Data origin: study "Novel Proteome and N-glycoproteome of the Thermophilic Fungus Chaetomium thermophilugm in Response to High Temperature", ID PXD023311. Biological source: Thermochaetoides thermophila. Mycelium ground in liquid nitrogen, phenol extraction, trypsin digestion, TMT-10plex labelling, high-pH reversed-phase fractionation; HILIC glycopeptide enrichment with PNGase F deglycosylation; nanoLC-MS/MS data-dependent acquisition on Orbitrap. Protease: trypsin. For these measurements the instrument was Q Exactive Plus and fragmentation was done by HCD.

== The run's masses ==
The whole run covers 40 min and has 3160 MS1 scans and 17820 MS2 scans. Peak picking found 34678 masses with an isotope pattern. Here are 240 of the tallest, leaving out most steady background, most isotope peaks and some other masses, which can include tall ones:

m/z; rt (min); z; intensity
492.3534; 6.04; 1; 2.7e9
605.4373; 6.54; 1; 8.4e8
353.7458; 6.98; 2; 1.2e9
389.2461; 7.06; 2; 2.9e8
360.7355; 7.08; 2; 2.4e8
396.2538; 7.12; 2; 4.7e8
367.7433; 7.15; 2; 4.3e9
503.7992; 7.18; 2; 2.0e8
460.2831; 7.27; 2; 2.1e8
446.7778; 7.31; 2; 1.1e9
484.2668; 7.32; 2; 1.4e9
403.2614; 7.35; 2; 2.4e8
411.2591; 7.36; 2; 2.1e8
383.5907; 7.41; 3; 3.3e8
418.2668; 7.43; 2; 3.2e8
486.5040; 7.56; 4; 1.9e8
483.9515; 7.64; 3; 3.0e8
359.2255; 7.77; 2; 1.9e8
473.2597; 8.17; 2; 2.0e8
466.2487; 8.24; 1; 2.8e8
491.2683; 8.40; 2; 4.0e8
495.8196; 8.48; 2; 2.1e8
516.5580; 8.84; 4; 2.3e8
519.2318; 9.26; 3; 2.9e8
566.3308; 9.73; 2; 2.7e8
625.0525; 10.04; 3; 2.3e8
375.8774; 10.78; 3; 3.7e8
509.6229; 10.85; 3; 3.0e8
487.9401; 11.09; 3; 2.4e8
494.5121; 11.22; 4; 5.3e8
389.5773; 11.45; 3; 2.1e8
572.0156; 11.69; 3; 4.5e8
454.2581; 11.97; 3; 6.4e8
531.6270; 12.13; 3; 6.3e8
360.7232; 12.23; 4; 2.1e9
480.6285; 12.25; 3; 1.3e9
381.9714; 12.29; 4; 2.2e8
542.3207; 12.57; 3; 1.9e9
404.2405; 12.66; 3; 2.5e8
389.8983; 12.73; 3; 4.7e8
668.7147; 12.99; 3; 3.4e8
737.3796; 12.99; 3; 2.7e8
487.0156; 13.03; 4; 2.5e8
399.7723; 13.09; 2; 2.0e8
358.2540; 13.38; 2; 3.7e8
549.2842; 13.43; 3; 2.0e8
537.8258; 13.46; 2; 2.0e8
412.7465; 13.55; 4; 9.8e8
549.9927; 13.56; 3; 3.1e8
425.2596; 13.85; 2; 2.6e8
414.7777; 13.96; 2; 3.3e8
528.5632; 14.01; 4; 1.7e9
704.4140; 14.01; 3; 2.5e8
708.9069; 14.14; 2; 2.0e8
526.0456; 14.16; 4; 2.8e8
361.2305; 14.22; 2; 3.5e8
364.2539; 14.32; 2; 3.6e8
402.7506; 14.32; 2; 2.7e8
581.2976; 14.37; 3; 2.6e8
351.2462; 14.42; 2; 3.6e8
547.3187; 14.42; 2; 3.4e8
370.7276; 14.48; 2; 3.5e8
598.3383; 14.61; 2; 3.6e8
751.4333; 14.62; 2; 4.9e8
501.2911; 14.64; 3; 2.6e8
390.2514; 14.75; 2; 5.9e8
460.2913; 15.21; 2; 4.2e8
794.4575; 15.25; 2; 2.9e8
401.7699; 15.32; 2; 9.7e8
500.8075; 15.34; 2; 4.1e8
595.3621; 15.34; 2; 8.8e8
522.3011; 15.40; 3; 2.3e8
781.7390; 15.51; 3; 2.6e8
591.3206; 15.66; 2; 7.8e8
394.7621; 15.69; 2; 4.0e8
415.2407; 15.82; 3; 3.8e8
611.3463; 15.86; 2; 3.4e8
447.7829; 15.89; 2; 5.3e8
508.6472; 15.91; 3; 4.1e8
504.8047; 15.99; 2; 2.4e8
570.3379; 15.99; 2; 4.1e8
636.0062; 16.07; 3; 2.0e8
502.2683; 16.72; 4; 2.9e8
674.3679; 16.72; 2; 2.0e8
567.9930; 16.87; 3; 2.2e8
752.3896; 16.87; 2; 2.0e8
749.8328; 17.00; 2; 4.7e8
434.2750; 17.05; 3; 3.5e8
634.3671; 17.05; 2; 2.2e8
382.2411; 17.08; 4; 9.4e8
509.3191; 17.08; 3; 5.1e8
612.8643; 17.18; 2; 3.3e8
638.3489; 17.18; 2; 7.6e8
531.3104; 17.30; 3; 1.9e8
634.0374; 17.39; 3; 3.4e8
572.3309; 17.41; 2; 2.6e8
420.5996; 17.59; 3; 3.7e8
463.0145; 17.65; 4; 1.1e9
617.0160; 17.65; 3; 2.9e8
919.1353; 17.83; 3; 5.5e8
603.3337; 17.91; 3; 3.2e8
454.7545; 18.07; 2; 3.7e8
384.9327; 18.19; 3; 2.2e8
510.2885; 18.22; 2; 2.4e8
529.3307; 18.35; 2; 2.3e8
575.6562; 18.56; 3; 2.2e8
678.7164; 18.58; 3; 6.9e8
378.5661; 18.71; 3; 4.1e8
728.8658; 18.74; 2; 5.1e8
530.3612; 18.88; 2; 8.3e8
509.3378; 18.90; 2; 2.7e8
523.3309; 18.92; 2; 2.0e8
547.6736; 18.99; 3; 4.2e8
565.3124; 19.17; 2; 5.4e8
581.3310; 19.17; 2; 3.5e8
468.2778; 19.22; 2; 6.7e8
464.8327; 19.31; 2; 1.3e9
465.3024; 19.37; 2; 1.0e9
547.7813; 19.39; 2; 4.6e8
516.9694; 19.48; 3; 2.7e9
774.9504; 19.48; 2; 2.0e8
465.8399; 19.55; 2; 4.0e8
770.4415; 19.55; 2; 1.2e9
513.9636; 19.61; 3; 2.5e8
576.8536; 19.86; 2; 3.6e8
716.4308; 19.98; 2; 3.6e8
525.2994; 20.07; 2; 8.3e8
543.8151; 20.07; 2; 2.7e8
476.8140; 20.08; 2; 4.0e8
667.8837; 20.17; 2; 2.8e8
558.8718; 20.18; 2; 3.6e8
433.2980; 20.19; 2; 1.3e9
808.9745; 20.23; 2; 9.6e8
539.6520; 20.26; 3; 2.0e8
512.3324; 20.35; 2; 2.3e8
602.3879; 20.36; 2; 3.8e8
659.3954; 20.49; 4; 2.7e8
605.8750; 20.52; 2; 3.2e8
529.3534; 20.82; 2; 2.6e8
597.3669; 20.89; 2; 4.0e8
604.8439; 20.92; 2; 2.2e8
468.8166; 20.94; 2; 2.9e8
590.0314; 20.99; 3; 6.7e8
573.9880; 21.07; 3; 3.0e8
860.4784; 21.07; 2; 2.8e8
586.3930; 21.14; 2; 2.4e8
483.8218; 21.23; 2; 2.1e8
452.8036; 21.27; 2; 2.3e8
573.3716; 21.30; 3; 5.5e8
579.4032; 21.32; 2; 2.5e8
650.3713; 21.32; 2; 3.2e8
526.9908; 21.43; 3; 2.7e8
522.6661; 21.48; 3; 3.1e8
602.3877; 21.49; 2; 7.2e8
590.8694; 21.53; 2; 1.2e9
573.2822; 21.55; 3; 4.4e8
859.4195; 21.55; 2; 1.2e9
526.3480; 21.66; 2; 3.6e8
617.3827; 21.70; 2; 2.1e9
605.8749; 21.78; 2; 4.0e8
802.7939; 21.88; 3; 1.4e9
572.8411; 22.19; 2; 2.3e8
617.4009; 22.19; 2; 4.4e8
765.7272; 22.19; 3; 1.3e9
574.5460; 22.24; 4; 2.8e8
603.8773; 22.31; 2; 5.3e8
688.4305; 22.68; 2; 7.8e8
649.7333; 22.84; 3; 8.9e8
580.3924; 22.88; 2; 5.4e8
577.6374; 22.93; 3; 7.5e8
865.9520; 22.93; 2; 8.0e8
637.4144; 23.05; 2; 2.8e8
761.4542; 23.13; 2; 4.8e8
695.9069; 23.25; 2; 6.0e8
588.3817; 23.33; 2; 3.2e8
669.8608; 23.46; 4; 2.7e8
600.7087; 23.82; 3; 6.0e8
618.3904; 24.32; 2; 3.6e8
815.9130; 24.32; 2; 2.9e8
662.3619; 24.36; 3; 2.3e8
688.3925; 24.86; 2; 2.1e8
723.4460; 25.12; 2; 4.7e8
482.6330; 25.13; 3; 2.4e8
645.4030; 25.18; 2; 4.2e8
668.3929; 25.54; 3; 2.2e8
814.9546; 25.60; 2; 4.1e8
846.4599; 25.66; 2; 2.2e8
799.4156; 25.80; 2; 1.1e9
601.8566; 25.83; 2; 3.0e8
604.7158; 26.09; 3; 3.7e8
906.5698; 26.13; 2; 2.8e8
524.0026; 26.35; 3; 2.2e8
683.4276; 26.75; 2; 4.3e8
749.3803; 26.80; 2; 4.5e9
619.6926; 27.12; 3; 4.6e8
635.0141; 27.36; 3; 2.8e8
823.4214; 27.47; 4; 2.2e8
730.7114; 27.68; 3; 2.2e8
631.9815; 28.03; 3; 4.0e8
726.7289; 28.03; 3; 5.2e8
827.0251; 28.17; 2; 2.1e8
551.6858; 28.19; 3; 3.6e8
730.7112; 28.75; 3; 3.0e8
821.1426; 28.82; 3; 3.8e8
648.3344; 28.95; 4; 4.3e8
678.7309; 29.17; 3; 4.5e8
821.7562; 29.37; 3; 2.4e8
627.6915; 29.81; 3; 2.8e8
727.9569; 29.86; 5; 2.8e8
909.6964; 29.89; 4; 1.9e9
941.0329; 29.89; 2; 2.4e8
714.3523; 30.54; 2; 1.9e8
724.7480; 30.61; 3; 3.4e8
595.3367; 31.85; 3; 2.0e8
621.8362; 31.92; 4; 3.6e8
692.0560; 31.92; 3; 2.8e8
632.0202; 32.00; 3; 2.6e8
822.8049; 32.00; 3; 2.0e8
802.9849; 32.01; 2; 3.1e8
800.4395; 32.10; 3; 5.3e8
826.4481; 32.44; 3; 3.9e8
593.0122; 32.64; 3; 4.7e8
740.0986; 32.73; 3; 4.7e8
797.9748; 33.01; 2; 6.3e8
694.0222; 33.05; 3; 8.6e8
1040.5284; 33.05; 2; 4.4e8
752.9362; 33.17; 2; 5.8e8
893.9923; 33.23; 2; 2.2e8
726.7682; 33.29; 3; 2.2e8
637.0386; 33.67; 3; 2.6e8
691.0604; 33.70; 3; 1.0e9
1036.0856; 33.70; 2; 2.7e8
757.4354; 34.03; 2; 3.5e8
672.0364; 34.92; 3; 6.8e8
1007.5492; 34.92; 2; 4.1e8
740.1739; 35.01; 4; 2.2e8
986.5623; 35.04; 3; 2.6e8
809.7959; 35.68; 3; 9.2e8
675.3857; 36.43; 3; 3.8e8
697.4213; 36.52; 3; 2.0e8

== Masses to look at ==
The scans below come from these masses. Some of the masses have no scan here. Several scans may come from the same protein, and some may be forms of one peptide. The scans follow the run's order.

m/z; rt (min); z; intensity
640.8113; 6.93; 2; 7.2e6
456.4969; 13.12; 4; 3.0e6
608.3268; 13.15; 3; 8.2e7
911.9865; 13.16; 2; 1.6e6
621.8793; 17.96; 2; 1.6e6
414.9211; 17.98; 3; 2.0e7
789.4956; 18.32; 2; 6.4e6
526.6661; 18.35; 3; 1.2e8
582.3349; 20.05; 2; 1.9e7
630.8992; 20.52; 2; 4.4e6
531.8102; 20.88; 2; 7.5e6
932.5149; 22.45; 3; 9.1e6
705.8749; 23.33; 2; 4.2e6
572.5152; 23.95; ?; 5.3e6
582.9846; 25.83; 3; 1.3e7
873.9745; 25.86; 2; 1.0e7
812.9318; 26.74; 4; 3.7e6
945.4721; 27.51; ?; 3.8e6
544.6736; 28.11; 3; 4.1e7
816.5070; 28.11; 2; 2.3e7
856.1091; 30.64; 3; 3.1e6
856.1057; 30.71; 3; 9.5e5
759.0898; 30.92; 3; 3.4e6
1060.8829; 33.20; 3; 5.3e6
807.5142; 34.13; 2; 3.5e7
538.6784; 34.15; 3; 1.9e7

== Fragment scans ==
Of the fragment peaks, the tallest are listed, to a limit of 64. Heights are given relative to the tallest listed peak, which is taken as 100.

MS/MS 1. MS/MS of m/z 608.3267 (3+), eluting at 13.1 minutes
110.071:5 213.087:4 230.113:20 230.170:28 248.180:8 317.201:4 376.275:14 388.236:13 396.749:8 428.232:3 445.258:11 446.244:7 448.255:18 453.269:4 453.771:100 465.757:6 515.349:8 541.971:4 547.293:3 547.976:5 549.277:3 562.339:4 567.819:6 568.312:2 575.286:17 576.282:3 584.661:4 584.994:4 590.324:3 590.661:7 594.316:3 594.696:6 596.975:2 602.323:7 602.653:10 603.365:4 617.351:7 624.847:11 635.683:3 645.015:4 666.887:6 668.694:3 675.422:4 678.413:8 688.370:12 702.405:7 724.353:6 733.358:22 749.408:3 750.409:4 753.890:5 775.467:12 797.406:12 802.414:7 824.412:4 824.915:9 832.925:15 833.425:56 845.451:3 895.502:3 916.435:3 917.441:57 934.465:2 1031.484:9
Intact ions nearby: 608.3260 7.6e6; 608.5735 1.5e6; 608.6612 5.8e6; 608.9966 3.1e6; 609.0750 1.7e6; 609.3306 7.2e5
Peak labels:
376.275,y1
396.749,y4^2+
453.771,y5^2+
624.847,y8^2+
753.890,y10^2+
317.201,b1
446.244,b2
575.286,b3
688.370,b4
802.414,b5
917.441,b6
1031.484,b7
724.353,b10^2+
515.349,y2-NH3
678.413,y3-NH3
775.467,y4-NH3
388.236,y4-NH3^2+
445.258,y5-NH3^2+
428.232,b2-H2O
547.293,a3
602.323,precursor-H2O^3+
602.653,precursor-NH3^3+
230.170,cleaved tag
Putative peptide: (tmt)-SEELNDNPYRK(tmt)
Match probability: 99%

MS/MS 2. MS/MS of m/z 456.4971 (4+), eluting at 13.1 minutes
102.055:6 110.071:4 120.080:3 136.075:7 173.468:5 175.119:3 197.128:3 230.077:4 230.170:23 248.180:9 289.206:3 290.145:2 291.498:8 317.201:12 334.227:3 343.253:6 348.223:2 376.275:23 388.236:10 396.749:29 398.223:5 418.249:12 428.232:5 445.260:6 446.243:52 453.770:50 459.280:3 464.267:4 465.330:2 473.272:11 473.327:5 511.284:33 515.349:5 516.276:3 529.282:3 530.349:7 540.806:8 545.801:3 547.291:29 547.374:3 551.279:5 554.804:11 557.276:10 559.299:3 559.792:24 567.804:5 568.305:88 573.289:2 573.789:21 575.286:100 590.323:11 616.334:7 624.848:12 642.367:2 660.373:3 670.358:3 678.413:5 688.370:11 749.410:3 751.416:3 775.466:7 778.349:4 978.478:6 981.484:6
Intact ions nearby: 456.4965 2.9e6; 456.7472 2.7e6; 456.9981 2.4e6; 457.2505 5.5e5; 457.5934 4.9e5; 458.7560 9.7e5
Same neutral mass as scan 1, at another charge and at about the same time. Shared peaks include scan 1's b1, b2, b3, b4, y1, y4^2+, y5^2+ and y8^2+.
Peak labels:
376.275,y1
348.223,y3^2+
396.749,y4^2+
453.770,y5^2+
511.284,y6^2+
568.305,y7^2+
624.848,y8^2+
317.201,b1
446.243,b2
575.286,b3
688.370,b4
515.349,y2-NH3
678.413,y3-NH3
775.466,y4-NH3
388.236,y4-NH3^2+
445.260,y5-NH3^2+
559.299,y7-H2O^2+
559.792,y7-NH3^2+
616.334,y8-NH3^2+
428.232,b2-H2O
557.276,b3-H2O
670.358,b4-H2O
289.206,a1
418.249,a2
547.291,a3
660.373,a4
230.077,internal ND
102.055,immonium E
136.075,immonium Y
230.170,cleaved tag
Putative peptide: (tmt)-SEELNDNPYRK(tmt)
Match probability: 99%

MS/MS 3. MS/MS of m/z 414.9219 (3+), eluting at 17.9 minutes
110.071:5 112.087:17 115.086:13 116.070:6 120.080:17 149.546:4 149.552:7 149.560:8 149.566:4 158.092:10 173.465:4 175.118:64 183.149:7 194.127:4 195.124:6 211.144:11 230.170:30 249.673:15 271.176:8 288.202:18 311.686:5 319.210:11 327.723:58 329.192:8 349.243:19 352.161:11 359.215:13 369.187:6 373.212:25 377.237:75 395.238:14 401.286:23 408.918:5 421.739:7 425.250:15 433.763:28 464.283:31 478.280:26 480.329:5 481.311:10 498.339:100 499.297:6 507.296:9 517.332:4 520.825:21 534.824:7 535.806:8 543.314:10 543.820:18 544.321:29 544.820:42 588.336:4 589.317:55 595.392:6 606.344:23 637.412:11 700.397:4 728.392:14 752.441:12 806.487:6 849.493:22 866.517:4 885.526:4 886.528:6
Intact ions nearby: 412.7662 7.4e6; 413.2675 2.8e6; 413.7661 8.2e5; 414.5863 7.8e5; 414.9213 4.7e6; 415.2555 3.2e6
Peak labels:
175.118,y1
288.202,y2
401.286,y3
498.339,y4
249.673,y4^2+
327.723,y5^2+
866.517,y7
433.763,y7^2+
377.237,b1
589.317,b3
373.212,b4^2+
421.739,b5^2+
478.280,b6^2+
534.824,b7^2+
158.092,y1-NH3
271.176,y2-NH3
480.329,y4-H2O
481.311,y4-NH3
637.412,y5-NH3
319.210,y5-NH3^2+
752.441,y6-NH3
849.493,y7-NH3
425.250,y7-NH3^2+
728.392,b4-NH3
349.243,a1
408.918,precursor-H2O^3+
183.149,internal PL-CO
211.144,internal PL
369.187,internal PDR
112.087,immonium R-NH3
120.080,immonium F
230.170,cleaved tag
Putative peptide: (tmt)-FPDRPLIR
Match probability: 99%

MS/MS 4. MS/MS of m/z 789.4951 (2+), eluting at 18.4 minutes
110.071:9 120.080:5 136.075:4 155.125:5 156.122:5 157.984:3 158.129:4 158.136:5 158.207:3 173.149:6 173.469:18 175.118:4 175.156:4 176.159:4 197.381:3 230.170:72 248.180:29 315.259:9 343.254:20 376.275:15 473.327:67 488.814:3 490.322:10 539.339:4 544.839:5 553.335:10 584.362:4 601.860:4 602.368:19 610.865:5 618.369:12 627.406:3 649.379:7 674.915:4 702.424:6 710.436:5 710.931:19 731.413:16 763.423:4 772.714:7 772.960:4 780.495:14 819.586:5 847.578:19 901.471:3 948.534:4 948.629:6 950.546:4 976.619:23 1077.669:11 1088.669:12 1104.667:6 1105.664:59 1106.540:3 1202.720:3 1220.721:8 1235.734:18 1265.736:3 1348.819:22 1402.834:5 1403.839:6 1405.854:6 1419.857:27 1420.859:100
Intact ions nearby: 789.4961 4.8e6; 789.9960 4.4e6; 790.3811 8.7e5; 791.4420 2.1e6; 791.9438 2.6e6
Peak labels:
376.275,y1
473.327,y2
602.368,y3
731.413,y4
1088.669,y5
544.839,y5^2+
1235.734,y6
618.369,y6^2+
343.254,b1
490.322,b2
847.578,b3
976.619,b4
488.814,b4^2+
1105.664,b5
553.335,b5^2+
1202.720,b6
601.860,b6^2+
584.362,y3-H2O
315.259,a1
819.586,a3
948.629,a4
1077.669,a5
780.495,precursor-H2O^2+
763.423,internal FK(tmt)EE
120.080,immonium F
230.170,cleaved tag
Putative peptide: (tmt)-LFK(tmt)EEPK(tmt)
Match probability: 99%

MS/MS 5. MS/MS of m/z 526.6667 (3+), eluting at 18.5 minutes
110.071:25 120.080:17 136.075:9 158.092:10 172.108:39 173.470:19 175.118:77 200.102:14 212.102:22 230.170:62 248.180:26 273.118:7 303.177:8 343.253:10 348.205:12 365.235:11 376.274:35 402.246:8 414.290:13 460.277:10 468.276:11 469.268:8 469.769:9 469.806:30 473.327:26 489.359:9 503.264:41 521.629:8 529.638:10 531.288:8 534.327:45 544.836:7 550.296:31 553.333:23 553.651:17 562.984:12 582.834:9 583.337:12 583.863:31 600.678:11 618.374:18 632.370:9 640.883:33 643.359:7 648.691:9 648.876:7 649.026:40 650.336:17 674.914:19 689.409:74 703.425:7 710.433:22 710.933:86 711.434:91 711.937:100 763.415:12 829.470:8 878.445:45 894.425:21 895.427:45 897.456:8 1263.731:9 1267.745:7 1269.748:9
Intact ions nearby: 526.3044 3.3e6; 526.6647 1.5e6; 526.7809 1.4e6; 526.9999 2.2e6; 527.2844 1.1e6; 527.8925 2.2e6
Same neutral mass as scan 4, at another charge and at about the same time. Shared peaks include that scan's b1, b5^2+, y1, y2, y5^2+ and y6^2+.
Peak labels:
376.274,y1
473.327,y2
544.836,y5^2+
618.374,y6^2+
343.253,b1
553.333,b5^2+
120.080,immonium F
230.170,cleaved tag
Putative peptide: (tmt)-LFK(tmt)EEPK(tmt)
Match probability: 90%

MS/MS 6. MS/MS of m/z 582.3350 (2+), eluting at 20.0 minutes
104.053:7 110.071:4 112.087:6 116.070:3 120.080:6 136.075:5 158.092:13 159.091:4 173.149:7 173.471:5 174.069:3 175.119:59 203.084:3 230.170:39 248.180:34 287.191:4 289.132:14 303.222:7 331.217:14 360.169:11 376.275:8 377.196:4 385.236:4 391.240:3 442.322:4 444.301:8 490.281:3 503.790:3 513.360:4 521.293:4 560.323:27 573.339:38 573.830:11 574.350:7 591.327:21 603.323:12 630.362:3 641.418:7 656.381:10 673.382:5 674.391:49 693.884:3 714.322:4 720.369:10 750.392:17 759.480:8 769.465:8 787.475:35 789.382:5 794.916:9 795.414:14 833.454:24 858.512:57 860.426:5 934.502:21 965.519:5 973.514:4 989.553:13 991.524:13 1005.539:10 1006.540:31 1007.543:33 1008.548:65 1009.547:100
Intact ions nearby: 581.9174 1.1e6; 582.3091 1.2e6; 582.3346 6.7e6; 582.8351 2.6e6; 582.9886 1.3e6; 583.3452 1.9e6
Peak labels:
175.119,y1
377.196,y3
490.281,y4
591.327,y5
720.369,y6
833.454,y7
331.217,b1
444.301,b2
573.339,b3
674.391,b4
787.475,b5
858.512,b6
989.553,b7
158.092,y1-NH3
289.132,y2-NH3
360.169,y3-NH3
656.381,b4-H2O
769.465,b5-H2O
303.222,a1
759.480,a5
203.084,internal AM
104.053,immonium M
112.087,immonium R-NH3
230.170,cleaved tag
Putative peptide: (tmt)-TLETIAMR
Match probability: 99%

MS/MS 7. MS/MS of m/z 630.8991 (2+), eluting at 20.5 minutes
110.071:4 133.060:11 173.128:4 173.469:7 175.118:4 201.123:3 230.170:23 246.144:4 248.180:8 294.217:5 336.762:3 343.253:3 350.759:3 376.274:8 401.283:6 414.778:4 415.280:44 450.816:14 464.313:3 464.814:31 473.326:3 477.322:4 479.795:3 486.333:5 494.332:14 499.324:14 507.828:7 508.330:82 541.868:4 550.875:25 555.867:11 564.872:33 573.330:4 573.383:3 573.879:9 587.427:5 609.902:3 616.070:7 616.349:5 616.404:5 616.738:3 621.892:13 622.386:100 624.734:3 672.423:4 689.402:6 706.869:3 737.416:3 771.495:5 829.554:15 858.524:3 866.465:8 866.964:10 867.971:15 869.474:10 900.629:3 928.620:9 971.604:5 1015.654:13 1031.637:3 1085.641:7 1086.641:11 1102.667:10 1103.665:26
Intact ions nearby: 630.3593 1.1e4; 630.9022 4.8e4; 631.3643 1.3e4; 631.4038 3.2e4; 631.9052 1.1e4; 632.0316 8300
Peak labels:
133.060,y1
246.144,y2
587.427,b1
829.554,b3
928.620,b4
464.814,b4^2+
1015.654,b5
508.330,b5^2+
564.872,b6^2+
499.324,b5-H2O^2+
555.867,b6-H2O^2+
900.629,a4
621.892,precursor-H2O^2+
622.386,precursor-NH3^2+
173.128,internal SL-CO
201.123,internal SL
230.170,cleaved tag
Putative peptide: (tmt)-K(tmt)LEVSLN
Match probability: 95%

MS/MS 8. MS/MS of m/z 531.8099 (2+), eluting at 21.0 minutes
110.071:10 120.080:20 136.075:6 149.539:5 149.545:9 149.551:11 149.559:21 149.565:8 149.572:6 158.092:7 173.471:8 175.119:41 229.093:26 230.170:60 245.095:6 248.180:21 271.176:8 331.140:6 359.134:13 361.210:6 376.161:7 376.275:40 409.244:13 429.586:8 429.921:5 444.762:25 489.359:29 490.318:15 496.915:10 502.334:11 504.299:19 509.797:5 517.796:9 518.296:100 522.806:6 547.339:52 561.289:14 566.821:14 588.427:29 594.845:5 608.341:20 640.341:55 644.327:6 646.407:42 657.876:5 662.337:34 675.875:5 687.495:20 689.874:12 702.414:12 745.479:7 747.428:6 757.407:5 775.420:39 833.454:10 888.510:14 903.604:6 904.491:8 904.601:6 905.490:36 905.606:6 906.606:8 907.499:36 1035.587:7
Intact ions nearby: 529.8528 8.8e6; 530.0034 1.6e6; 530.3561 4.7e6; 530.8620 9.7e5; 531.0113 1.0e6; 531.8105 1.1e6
Peak labels:
175.119,y1
502.334,y4
702.414,y6
361.210,b1
561.289,b3
662.337,b4
775.420,b5
888.510,b6
158.092,y1-NH3
271.176,y2-NH3
644.327,b4-H2O
757.407,b5-H2O
747.428,a5
522.806,precursor-H2O^2+
230.170,cleaved tag
Putative peptide: (tmt)-MAETLLR
Match probability: 75%

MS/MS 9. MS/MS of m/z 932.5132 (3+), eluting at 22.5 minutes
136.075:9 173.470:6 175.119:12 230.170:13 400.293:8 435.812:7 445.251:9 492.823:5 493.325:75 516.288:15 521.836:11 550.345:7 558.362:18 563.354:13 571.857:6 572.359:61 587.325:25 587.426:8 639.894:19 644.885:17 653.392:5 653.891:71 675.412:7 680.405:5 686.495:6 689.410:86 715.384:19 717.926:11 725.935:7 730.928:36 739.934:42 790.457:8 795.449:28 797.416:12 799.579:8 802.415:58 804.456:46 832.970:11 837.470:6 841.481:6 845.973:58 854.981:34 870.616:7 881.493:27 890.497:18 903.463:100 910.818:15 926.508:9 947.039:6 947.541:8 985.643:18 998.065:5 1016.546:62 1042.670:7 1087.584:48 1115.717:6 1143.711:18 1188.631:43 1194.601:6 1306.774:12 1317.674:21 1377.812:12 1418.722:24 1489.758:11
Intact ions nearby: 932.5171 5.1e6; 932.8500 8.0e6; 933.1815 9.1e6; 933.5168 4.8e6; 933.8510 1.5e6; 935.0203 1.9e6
Peak labels:
175.119,y1
445.251,y4
516.288,y5
587.325,y6
715.384,y7
802.415,y8
903.463,y9
1016.546,y10
1087.584,y11
1188.631,y12
1317.674,y13
1418.722,y14
1489.758,y15
587.426,b1
686.495,b2
799.579,b3
400.293,b3^2+
870.616,b4
435.812,b4^2+
985.643,b5
493.325,b5^2+
1042.670,b6
521.836,b6^2+
1143.711,b7
572.359,b7^2+
1306.774,b8
653.891,b8^2+
1377.812,b9
689.410,b9^2+
739.934,b10^2+
804.456,b11^2+
854.981,b12^2+
890.497,b13^2+
947.039,b14^2+
563.354,b7-H2O^2+
644.885,b8-H2O^2+
680.405,b9-H2O^2+
730.928,b10-H2O^2+
795.449,b11-H2O^2+
845.973,b12-H2O^2+
881.493,b13-H2O^2+
1115.717,a7
926.508,precursor-H2O^3+
136.075,immonium Y
230.170,cleaved tag
947.541,b14^2+ isotope
Putative peptide: (tmt)-K(tmt)VLADGTYATETALTSQAAAQAR
Match probability: 99%

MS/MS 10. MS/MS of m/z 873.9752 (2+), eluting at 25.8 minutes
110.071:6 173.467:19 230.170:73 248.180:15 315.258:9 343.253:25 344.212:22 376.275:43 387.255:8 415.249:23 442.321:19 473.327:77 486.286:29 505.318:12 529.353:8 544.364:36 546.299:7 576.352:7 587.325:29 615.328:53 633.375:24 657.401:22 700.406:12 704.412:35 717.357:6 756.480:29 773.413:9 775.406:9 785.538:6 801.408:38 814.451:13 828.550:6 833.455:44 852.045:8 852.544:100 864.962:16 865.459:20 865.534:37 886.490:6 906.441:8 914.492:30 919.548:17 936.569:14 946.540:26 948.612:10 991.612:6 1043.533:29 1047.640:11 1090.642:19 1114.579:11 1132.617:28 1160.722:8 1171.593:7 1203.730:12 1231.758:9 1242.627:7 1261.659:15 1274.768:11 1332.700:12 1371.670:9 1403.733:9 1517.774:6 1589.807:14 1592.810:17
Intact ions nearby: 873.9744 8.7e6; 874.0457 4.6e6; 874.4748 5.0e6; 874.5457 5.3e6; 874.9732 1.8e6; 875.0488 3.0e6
Peak labels:
376.275,y1
505.318,y2
576.352,y3
633.375,y4
704.412,y5
833.455,y6
946.540,y7
1132.617,y8
1261.659,y9
1332.700,y10
1403.733,y11
344.212,b1
415.249,b2
486.286,b3
615.328,b4
801.408,b5
914.492,b6
1043.533,b7
1114.579,b8
1171.593,b9
1242.627,b10
1371.670,b11
387.255,a2
773.413,a5
886.490,a6
864.962,precursor-H2O^2+
865.459,precursor-NH3^2+
230.170,cleaved tag
Putative peptide: (tmt)-NAAEWIEAGAEK(tmt)
Match probability: 99%

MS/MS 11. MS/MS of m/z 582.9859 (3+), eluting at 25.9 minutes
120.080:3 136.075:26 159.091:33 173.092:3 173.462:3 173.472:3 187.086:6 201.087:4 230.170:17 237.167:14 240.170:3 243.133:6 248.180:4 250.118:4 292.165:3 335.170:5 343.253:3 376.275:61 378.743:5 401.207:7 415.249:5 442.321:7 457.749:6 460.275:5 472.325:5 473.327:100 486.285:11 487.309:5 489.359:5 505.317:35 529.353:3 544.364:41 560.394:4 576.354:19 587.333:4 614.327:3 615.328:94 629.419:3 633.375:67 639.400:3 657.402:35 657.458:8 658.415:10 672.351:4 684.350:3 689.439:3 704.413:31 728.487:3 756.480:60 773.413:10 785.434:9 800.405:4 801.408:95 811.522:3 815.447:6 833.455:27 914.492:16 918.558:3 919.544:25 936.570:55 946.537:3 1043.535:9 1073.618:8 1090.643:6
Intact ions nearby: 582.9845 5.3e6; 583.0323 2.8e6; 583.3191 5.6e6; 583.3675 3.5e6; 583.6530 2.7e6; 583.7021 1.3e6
The same neutral mass as scan 10, in a different charge state and at about the same time. Recurring here: scan 10's b7, y1, y2, y3, y4, y5, y6 and y7.
Peak labels:
376.275,y1
505.317,y2
576.354,y3
633.375,y4
704.413,y5
833.455,y6
946.537,y7
415.249,b2
486.285,b3
615.328,b4
801.408,b5
914.492,b6
1043.535,b7
487.309,y2-H2O
815.447,y6-H2O
587.333,a4
773.413,a5
173.092,internal AE-CO
201.087,internal AE
243.133,internal IE
159.091,immonium W
230.170,cleaved tag
Putative peptide: (tmt)-NAAEWIEAGAEK(tmt)
Match probability: 99%

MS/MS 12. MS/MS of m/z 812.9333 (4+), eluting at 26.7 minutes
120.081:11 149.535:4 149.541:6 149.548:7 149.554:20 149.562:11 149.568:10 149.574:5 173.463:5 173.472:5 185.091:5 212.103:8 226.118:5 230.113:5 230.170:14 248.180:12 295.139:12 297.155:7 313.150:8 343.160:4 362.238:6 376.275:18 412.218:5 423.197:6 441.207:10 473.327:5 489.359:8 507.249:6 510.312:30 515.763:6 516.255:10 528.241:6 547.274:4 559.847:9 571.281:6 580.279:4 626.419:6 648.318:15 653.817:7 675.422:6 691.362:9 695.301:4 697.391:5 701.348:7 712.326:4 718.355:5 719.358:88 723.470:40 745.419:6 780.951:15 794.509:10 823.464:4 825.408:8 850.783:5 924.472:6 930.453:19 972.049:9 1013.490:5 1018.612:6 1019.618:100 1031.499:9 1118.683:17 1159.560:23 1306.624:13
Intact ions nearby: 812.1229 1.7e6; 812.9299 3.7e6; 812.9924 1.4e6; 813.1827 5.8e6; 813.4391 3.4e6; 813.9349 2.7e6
Peak labels:
376.275,y1
489.359,y2
626.419,y3
723.470,y4
362.238,y4^2+
794.509,y5
1019.618,y7
510.312,y7^2+
1118.683,y8
559.847,y8^2+
823.464,y13^2+
972.049,y16^2+
697.391,y17^3+
547.274,b3
648.318,b4
719.358,b5
930.453,b7
1031.499,b8
1159.560,b9
1306.624,b10
701.348,b5-H2O
1013.490,b8-H2O
691.362,a5
185.091,internal PS
212.103,internal PN
226.118,internal PQ
230.113,internal TQ
295.139,internal PNT-H2O
297.155,internal PQA
313.150,internal PNT
343.160,internal DNI
412.218,internal PSLN
441.207,internal PNTQ
120.081,immonium F
230.170,cleaved tag
Putative peptide: (tmt)-MGETAPNTQFPSLNADNIVPQAPHIK(tmt)
Match probability: 99%

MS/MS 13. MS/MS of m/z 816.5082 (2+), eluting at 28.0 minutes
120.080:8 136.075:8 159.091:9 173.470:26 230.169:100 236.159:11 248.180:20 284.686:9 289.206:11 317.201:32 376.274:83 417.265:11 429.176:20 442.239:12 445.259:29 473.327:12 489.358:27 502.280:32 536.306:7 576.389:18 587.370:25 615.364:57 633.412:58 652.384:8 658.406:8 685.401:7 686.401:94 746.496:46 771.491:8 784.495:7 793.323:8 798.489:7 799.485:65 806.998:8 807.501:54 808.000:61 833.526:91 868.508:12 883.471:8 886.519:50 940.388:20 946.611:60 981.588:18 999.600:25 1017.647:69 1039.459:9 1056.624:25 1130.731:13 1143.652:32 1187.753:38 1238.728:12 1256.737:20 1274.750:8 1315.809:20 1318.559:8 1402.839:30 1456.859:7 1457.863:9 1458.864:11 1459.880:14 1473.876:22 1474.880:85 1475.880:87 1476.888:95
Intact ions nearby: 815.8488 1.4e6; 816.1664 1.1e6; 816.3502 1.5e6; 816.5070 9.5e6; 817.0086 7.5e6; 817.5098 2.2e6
Peak labels:
376.274,y1
489.358,y2
576.389,y3
633.412,y4
746.496,y5
833.526,y6
417.265,y6^2+
946.611,y7
1017.647,y8
1130.731,y9
1187.753,y10
1315.809,y11
658.406,y11^2+
317.201,b1
445.259,b2
502.280,b3
615.364,b4
686.401,b5
799.485,b6
886.519,b7
999.600,b8
1056.624,b9
1143.652,b10
1256.737,b11
868.508,b7-H2O
981.588,b8-H2O
1238.728,b11-H2O
289.206,a1
587.370,a4
771.491,a6
807.501,precursor-H2O^2+
808.000,precursor-NH3^2+
230.169,cleaved tag
Putative peptide: (tmt)-SQGLALSLGSLK(tmt)
Match probability: 99%

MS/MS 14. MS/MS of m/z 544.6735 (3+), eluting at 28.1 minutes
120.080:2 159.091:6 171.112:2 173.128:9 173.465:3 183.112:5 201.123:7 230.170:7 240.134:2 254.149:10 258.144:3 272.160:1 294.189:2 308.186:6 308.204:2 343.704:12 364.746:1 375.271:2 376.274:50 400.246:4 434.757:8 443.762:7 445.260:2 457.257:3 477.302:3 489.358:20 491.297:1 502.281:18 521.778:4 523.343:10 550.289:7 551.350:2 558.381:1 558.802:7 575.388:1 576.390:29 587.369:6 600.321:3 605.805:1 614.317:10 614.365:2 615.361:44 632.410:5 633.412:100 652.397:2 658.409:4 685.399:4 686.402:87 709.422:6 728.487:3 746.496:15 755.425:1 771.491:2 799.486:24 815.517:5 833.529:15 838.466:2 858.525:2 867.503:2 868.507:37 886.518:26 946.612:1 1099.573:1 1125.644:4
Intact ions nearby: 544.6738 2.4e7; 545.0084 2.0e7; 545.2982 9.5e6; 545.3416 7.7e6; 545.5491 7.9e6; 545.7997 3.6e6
Same neutral mass as scan 13, at another charge and at about the same time. The peaks in common include that scan's y1, y2, y3, y4, y5, y6, y7 and y11^2+.
Peak labels:
376.274,y1
489.358,y2
576.390,y3
633.412,y4
746.496,y5
833.529,y6
946.612,y7
658.409,y11^2+
445.260,b2
502.281,b3
615.361,b4
686.402,b5
799.486,b6
886.518,b7
558.381,y3-H2O
308.204,y4-H2O^2+
728.487,y5-H2O
364.746,y5-H2O^2+
815.517,y6-H2O
868.507,b7-H2O
1125.644,b10-H2O
587.369,a4
771.491,a6
858.525,a7
171.112,internal GL
173.128,internal LS-CO
183.112,internal LS-H2O
201.123,internal LS
240.134,internal SLG-H2O
254.149,internal ALS-H2O
258.144,internal SLG
272.160,internal ALS
230.170,cleaved tag
Putative peptide: (tmt)-SQGLALSLGSLK(tmt)
Match probability: 99%
Further peaks fit a co-eluting peptide: (tmt)-LAHTFNEGQIEWFK(tmt) (4+, m/z 545.30): y2 523.343, b3 551.350, b4 652.397, y3 709.422, y4 838.466, b8 1099.573

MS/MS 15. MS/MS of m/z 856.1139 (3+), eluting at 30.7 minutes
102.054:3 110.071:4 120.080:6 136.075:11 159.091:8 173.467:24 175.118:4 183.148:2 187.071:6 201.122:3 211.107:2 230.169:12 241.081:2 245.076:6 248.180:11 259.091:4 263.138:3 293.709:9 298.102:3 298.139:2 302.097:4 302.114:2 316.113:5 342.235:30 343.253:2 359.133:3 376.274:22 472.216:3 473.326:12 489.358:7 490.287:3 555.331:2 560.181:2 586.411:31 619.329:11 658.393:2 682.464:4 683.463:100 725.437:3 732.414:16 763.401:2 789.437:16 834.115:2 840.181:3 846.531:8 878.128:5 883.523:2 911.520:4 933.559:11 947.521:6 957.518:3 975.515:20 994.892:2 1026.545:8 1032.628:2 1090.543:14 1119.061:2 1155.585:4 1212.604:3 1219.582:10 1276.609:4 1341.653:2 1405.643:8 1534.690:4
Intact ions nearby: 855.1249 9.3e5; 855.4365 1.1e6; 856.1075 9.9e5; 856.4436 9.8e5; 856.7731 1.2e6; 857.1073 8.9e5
Peak labels:
376.274,y1
489.358,y2
586.411,y3
293.709,y3^2+
683.463,y4
342.235,y4^2+
846.531,y5
933.559,y6
1032.628,y7
490.287,b2
619.329,b3
732.414,b4
789.437,b5
975.515,b6
1090.543,b7
1219.582,b8
1276.609,b9
1405.643,b10
1534.690,b11
555.331,b3-CH4SO
725.437,b5-CH4SO
911.520,b6-CH4SO
1026.545,b7-CH4SO
1155.585,b8-CH4SO
1212.604,b9-CH4SO
1341.653,b10-CH4SO
947.521,a6
187.071,internal EG
241.081,internal EE-H2O
245.076,internal DE
259.091,internal EE
298.102,internal EGE-H2O
302.097,internal DEG
302.114,internal WD
316.113,internal EGE
359.133,internal GWD
472.216,internal LGWD
102.054,immonium E
136.075,immonium Y
159.091,immonium W
230.169,cleaved tag
Putative peptide: (tmt)-M(ox)IELGWDEGEEVSYPPIK(tmt)
Match probability: 90%

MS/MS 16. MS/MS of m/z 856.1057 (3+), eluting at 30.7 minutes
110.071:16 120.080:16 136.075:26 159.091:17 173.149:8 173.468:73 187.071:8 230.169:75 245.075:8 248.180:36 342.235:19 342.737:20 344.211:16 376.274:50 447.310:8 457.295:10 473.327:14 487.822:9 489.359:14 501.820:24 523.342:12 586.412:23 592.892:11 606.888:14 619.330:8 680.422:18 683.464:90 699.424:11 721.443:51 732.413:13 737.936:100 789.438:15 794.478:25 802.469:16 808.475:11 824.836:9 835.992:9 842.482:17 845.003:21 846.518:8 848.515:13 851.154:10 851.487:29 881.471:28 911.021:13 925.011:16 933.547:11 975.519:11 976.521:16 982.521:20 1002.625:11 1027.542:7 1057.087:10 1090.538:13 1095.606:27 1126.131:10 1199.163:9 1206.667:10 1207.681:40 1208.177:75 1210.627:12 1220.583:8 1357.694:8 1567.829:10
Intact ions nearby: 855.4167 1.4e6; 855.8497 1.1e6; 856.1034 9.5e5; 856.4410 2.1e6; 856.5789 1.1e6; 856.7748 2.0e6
The same precursor as scan 15 and at about the same time. Shared peaks include that scan's b7, y1, y2, y3, y4, y4^2+, y5 and y6.
Peak labels:
376.274,y1
489.359,y2
586.412,y3
683.464,y4
342.235,y4^2+
846.518,y5
933.547,y6
619.330,b3
732.413,b4
789.438,b5
975.519,b6
1090.538,b7
136.075,immonium Y
159.091,immonium W
230.169,cleaved tag
Putative peptide: (tmt)-M(ox)IELGWDEGEEVSYPPIK(tmt)
Match probability: 99%

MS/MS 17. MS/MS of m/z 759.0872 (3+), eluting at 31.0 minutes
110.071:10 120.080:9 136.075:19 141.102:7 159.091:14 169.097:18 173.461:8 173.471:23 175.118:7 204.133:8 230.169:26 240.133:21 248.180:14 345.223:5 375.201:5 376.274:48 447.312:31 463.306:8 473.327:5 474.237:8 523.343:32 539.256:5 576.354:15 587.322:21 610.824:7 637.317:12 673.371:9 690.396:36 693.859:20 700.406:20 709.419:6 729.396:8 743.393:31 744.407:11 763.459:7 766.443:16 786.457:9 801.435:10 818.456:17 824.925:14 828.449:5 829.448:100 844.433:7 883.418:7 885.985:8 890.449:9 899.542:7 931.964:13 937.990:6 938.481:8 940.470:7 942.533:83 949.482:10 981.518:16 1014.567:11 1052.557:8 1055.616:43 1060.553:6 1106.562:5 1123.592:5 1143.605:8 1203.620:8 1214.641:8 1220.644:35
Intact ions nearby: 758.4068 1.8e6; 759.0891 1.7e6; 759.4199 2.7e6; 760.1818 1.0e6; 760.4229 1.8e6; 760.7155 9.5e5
Peak labels:
376.274,y1
447.312,y2
576.354,y3
690.396,y4
818.456,y5
981.518,y6
1052.557,y7
1123.592,y8
1220.644,y9
610.824,y9^2+
474.237,b2
587.322,b3
700.406,b4
829.448,b5
942.533,b6
1055.616,b7
673.371,y4-NH3
801.435,y5-NH3
1106.562,y8-NH3
1203.620,y9-NH3
141.102,internal PA-CO
169.097,internal PA
240.133,internal PAA
136.075,immonium Y
230.169,cleaved tag
Putative peptide: (tmt)-DEIIEIIPAAYQNEAK(tmt)
Match probability: 99%

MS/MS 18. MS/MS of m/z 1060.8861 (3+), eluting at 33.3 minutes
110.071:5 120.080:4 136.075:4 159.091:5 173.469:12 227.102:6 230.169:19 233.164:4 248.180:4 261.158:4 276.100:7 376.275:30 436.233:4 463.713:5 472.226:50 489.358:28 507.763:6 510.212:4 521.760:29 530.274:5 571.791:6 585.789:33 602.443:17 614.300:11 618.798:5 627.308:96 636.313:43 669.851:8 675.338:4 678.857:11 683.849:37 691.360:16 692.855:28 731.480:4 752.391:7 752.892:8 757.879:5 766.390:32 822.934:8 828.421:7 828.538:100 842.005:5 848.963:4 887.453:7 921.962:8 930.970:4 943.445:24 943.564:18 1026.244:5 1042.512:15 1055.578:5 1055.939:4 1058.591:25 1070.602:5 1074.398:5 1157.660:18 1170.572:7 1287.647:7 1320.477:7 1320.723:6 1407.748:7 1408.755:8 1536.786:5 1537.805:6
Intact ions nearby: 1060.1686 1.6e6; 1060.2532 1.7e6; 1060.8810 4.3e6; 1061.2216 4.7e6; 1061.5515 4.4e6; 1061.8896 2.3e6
Peak labels:
376.275,y1
489.358,y2
602.443,y3
731.480,y4
828.538,y5
943.564,y6
1058.591,y7
1157.660,y8
1320.723,y9
1407.748,y10
1536.786,y11
691.360,b4
828.421,b5
943.445,b6
472.226,b6^2+
1042.512,b7
521.760,b7^2+
1170.572,b8
585.789,b8^2+
636.313,b9^2+
692.855,b10^2+
766.390,b11^2+
822.934,b12^2+
887.453,b13^2+
930.970,b14^2+
463.713,b6-NH3^2+
627.308,b9-H2O^2+
683.849,b10-H2O^2+
757.879,b11-NH3^2+
921.962,b14-H2O^2+
227.102,internal PE
233.164,internal LF-CO
261.158,internal LF
110.071,immonium H
120.080,immonium F
136.075,immonium Y
230.169,cleaved tag
1408.755,y10 isotope
Putative peptide: (tmt)-EFANHDVQTLFIESYVDDPEILK(tmt)
Match probability: 99%

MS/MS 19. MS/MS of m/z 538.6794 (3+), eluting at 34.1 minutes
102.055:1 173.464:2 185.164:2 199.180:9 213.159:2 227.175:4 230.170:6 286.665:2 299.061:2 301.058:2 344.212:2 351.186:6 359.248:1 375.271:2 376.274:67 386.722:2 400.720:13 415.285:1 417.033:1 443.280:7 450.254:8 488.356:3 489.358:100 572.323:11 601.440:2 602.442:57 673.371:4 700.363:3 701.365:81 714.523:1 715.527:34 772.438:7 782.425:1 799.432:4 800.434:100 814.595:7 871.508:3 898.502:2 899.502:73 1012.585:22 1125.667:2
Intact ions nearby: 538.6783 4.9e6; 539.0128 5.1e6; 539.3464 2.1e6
Peak labels:
376.274,y1
489.358,y2
602.442,y3
715.527,y4
814.595,y5
344.212,b1
443.280,b2
572.323,b3
701.365,b4
800.434,b5
899.502,b6
1012.585,b7
1125.667,b8
359.248,y1-NH3
782.425,b5-H2O
415.285,a2
673.371,a4
772.438,a5
871.508,a6
185.164,internal VL-CO
199.180,internal LL-CO
213.159,internal VL
227.175,internal LL
102.055,immonium E
230.170,cleaved tag
Putative peptide: (tmt)-NVEEVVLLLK(tmt)
Match probability: 99%

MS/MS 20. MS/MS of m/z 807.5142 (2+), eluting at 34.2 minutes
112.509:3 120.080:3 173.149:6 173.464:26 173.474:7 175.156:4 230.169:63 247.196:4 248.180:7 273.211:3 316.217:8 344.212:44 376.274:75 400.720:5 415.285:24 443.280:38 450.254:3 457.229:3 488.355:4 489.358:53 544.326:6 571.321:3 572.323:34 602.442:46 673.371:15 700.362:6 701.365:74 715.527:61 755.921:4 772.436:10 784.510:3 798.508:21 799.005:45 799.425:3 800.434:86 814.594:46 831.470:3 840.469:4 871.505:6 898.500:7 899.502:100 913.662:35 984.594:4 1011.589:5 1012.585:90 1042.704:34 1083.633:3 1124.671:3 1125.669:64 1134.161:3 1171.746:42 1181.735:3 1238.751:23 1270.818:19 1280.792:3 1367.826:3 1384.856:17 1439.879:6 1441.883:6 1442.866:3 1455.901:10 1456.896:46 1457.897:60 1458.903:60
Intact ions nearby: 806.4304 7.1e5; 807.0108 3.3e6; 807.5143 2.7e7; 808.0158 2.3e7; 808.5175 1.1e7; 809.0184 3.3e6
The same neutral mass as scan 19, in a different charge state and at about the same time. The peaks in common include scan 19's b6, b7, b8, y1, y2, y3, y4 and y5.
Peak labels:
376.274,y1
489.358,y2
602.442,y3
715.527,y4
814.594,y5
913.662,y6
1042.704,y7
1171.746,y8
1270.818,y9
344.212,b1
443.280,b2
572.323,b3
701.365,b4
800.434,b5
899.502,b6
1012.585,b7
1125.669,b8
1238.751,b9
316.217,a1
415.285,a2
544.326,a3
673.371,a4
772.436,a5
871.505,a6
984.594,a7
798.508,precursor-H2O^2+
799.005,precursor-NH3^2+
457.229,internal VEEV
230.169,cleaved tag
Putative peptide: (tmt)-NVEEVVLLLK(tmt)
Match probability: 99%

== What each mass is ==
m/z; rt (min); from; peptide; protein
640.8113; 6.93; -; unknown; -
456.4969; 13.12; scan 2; (tmt)-SEELNDNPYRK(tmt); ADI1
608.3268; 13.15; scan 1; (tmt)-SEELNDNPYRK(tmt); ADI1
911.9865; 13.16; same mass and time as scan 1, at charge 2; (tmt)-SEELNDNPYRK(tmt); ADI1
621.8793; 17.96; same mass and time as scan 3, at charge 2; (tmt)-FPDRPLIR; Isopenicillin N synthase-like Fe(2+) 2OG dioxygenase domain-containing protein (G0S3K4)
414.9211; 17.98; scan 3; (tmt)-FPDRPLIR; Isopenicillin N synthase-like Fe(2+) 2OG dioxygenase domain-containing protein (G0S3K4)
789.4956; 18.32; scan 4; (tmt)-LFK(tmt)EEPK(tmt); ADI1
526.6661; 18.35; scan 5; (tmt)-LFK(tmt)EEPK(tmt); ADI1
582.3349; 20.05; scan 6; (tmt)-TLETIAMR; Isopenicillin N synthase-like Fe(2+) 2OG dioxygenase domain-containing protein (G0S3K4)
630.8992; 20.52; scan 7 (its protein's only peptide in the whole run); (tmt)-K(tmt)LEVSLN; alcohol O-acetyltransferase (G0SGI9) (rests on one peptide)
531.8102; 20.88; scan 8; (tmt)-MAETLLR (uncertain); 6-phosphofructo-2-kinase/fructose-2, 6-bisphosphatase-like protein (G0S7S1), if the peptide is right
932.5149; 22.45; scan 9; (tmt)-K(tmt)VLADGTYATETALTSQAAAQAR; Coatomer subunit beta (G0S6G7)
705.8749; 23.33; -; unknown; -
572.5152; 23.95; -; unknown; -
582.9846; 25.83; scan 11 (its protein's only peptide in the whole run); (tmt)-NAAEWIEAGAEK(tmt); 1-(5-phosphoribosyl)-5-[(5-phosphoribosylamino)methylideneamino] imidazole-4-carboxamide isomerase (G0S5F2) (rests on one peptide)
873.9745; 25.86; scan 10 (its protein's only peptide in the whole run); (tmt)-NAAEWIEAGAEK(tmt); 1-(5-phosphoribosyl)-5-[(5-phosphoribosylamino)methylideneamino] imidazole-4-carboxamide isomerase (G0S5F2) (rests on one peptide)
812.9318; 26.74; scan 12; (tmt)-MGETAPNTQFPSLNADNIVPQAPHIK(tmt); Isopenicillin N synthase-like Fe(2+) 2OG dioxygenase domain-containing protein (G0S3K4)
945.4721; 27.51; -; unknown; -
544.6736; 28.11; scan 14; (tmt)-SQGLALSLGSLK(tmt); Coatomer subunit beta (G0S6G7)
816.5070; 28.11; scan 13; (tmt)-SQGLALSLGSLK(tmt); Coatomer subunit beta (G0S6G7)
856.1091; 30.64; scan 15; (tmt)-M(ox)IELGWDEGEEVSYPPIK(tmt); Isopenicillin N synthase-like Fe(2+) 2OG dioxygenase domain-containing protein (G0S3K4)
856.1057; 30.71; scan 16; (tmt)-M(ox)IELGWDEGEEVSYPPIK(tmt); Isopenicillin N synthase-like Fe(2+) 2OG dioxygenase domain-containing protein (G0S3K4)
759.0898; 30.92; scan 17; (tmt)-DEIIEIIPAAYQNEAK(tmt); 6-phosphofructo-2-kinase/fructose-2, 6-bisphosphatase-like protein (G0S7S1)
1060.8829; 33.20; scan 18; (tmt)-EFANHDVQTLFIESYVDDPEILK(tmt); 6-phosphofructo-2-kinase/fructose-2, 6-bisphosphatase-like protein (G0S7S1)
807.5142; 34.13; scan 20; (tmt)-NVEEVVLLLK(tmt); Coatomer subunit beta (G0S6G7)
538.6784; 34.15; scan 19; (tmt)-NVEEVVLLLK(tmt); Coatomer subunit beta (G0S6G7)

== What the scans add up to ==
- Scans 1, 2, 4 and 5: 2 peptides of Acireductone dioxygenase (ADI1, G0S532, Chaetomium thermophilum). These scans cover residues 138-144 and 151-161 of its 169 residues.
- Scans 3, 6, 12, 15 and 16: 4 peptides of Isopenicillin N synthase-like Fe(2+) 2OG dioxygenase domain-containing protein (CTHT_0021570, G0S3K4, Chaetomium thermophilum). These scans cover residues 136-161, 297-304, 308-315 and 347-364 of its 441 residues.
- Scans 9, 13, 14, 19 and 20: 3 peptides of Coatomer subunit beta (CTHT_0034860, G0S6G7, Chaetomium thermophilum). These scans cover residues 349-358, 521-543 and 939-950 of its 959 residues.
- Scans 17 and 18: 2 peptides of 6-phosphofructo-2-kinase/fructose-2, 6-bisphosphatase-like protein (CTHT_0028610, G0S7S1, Chaetomium thermophilum). These scans cover residues 150-172 and 440-455 of its 534 residues. Scan 8 may belong here too.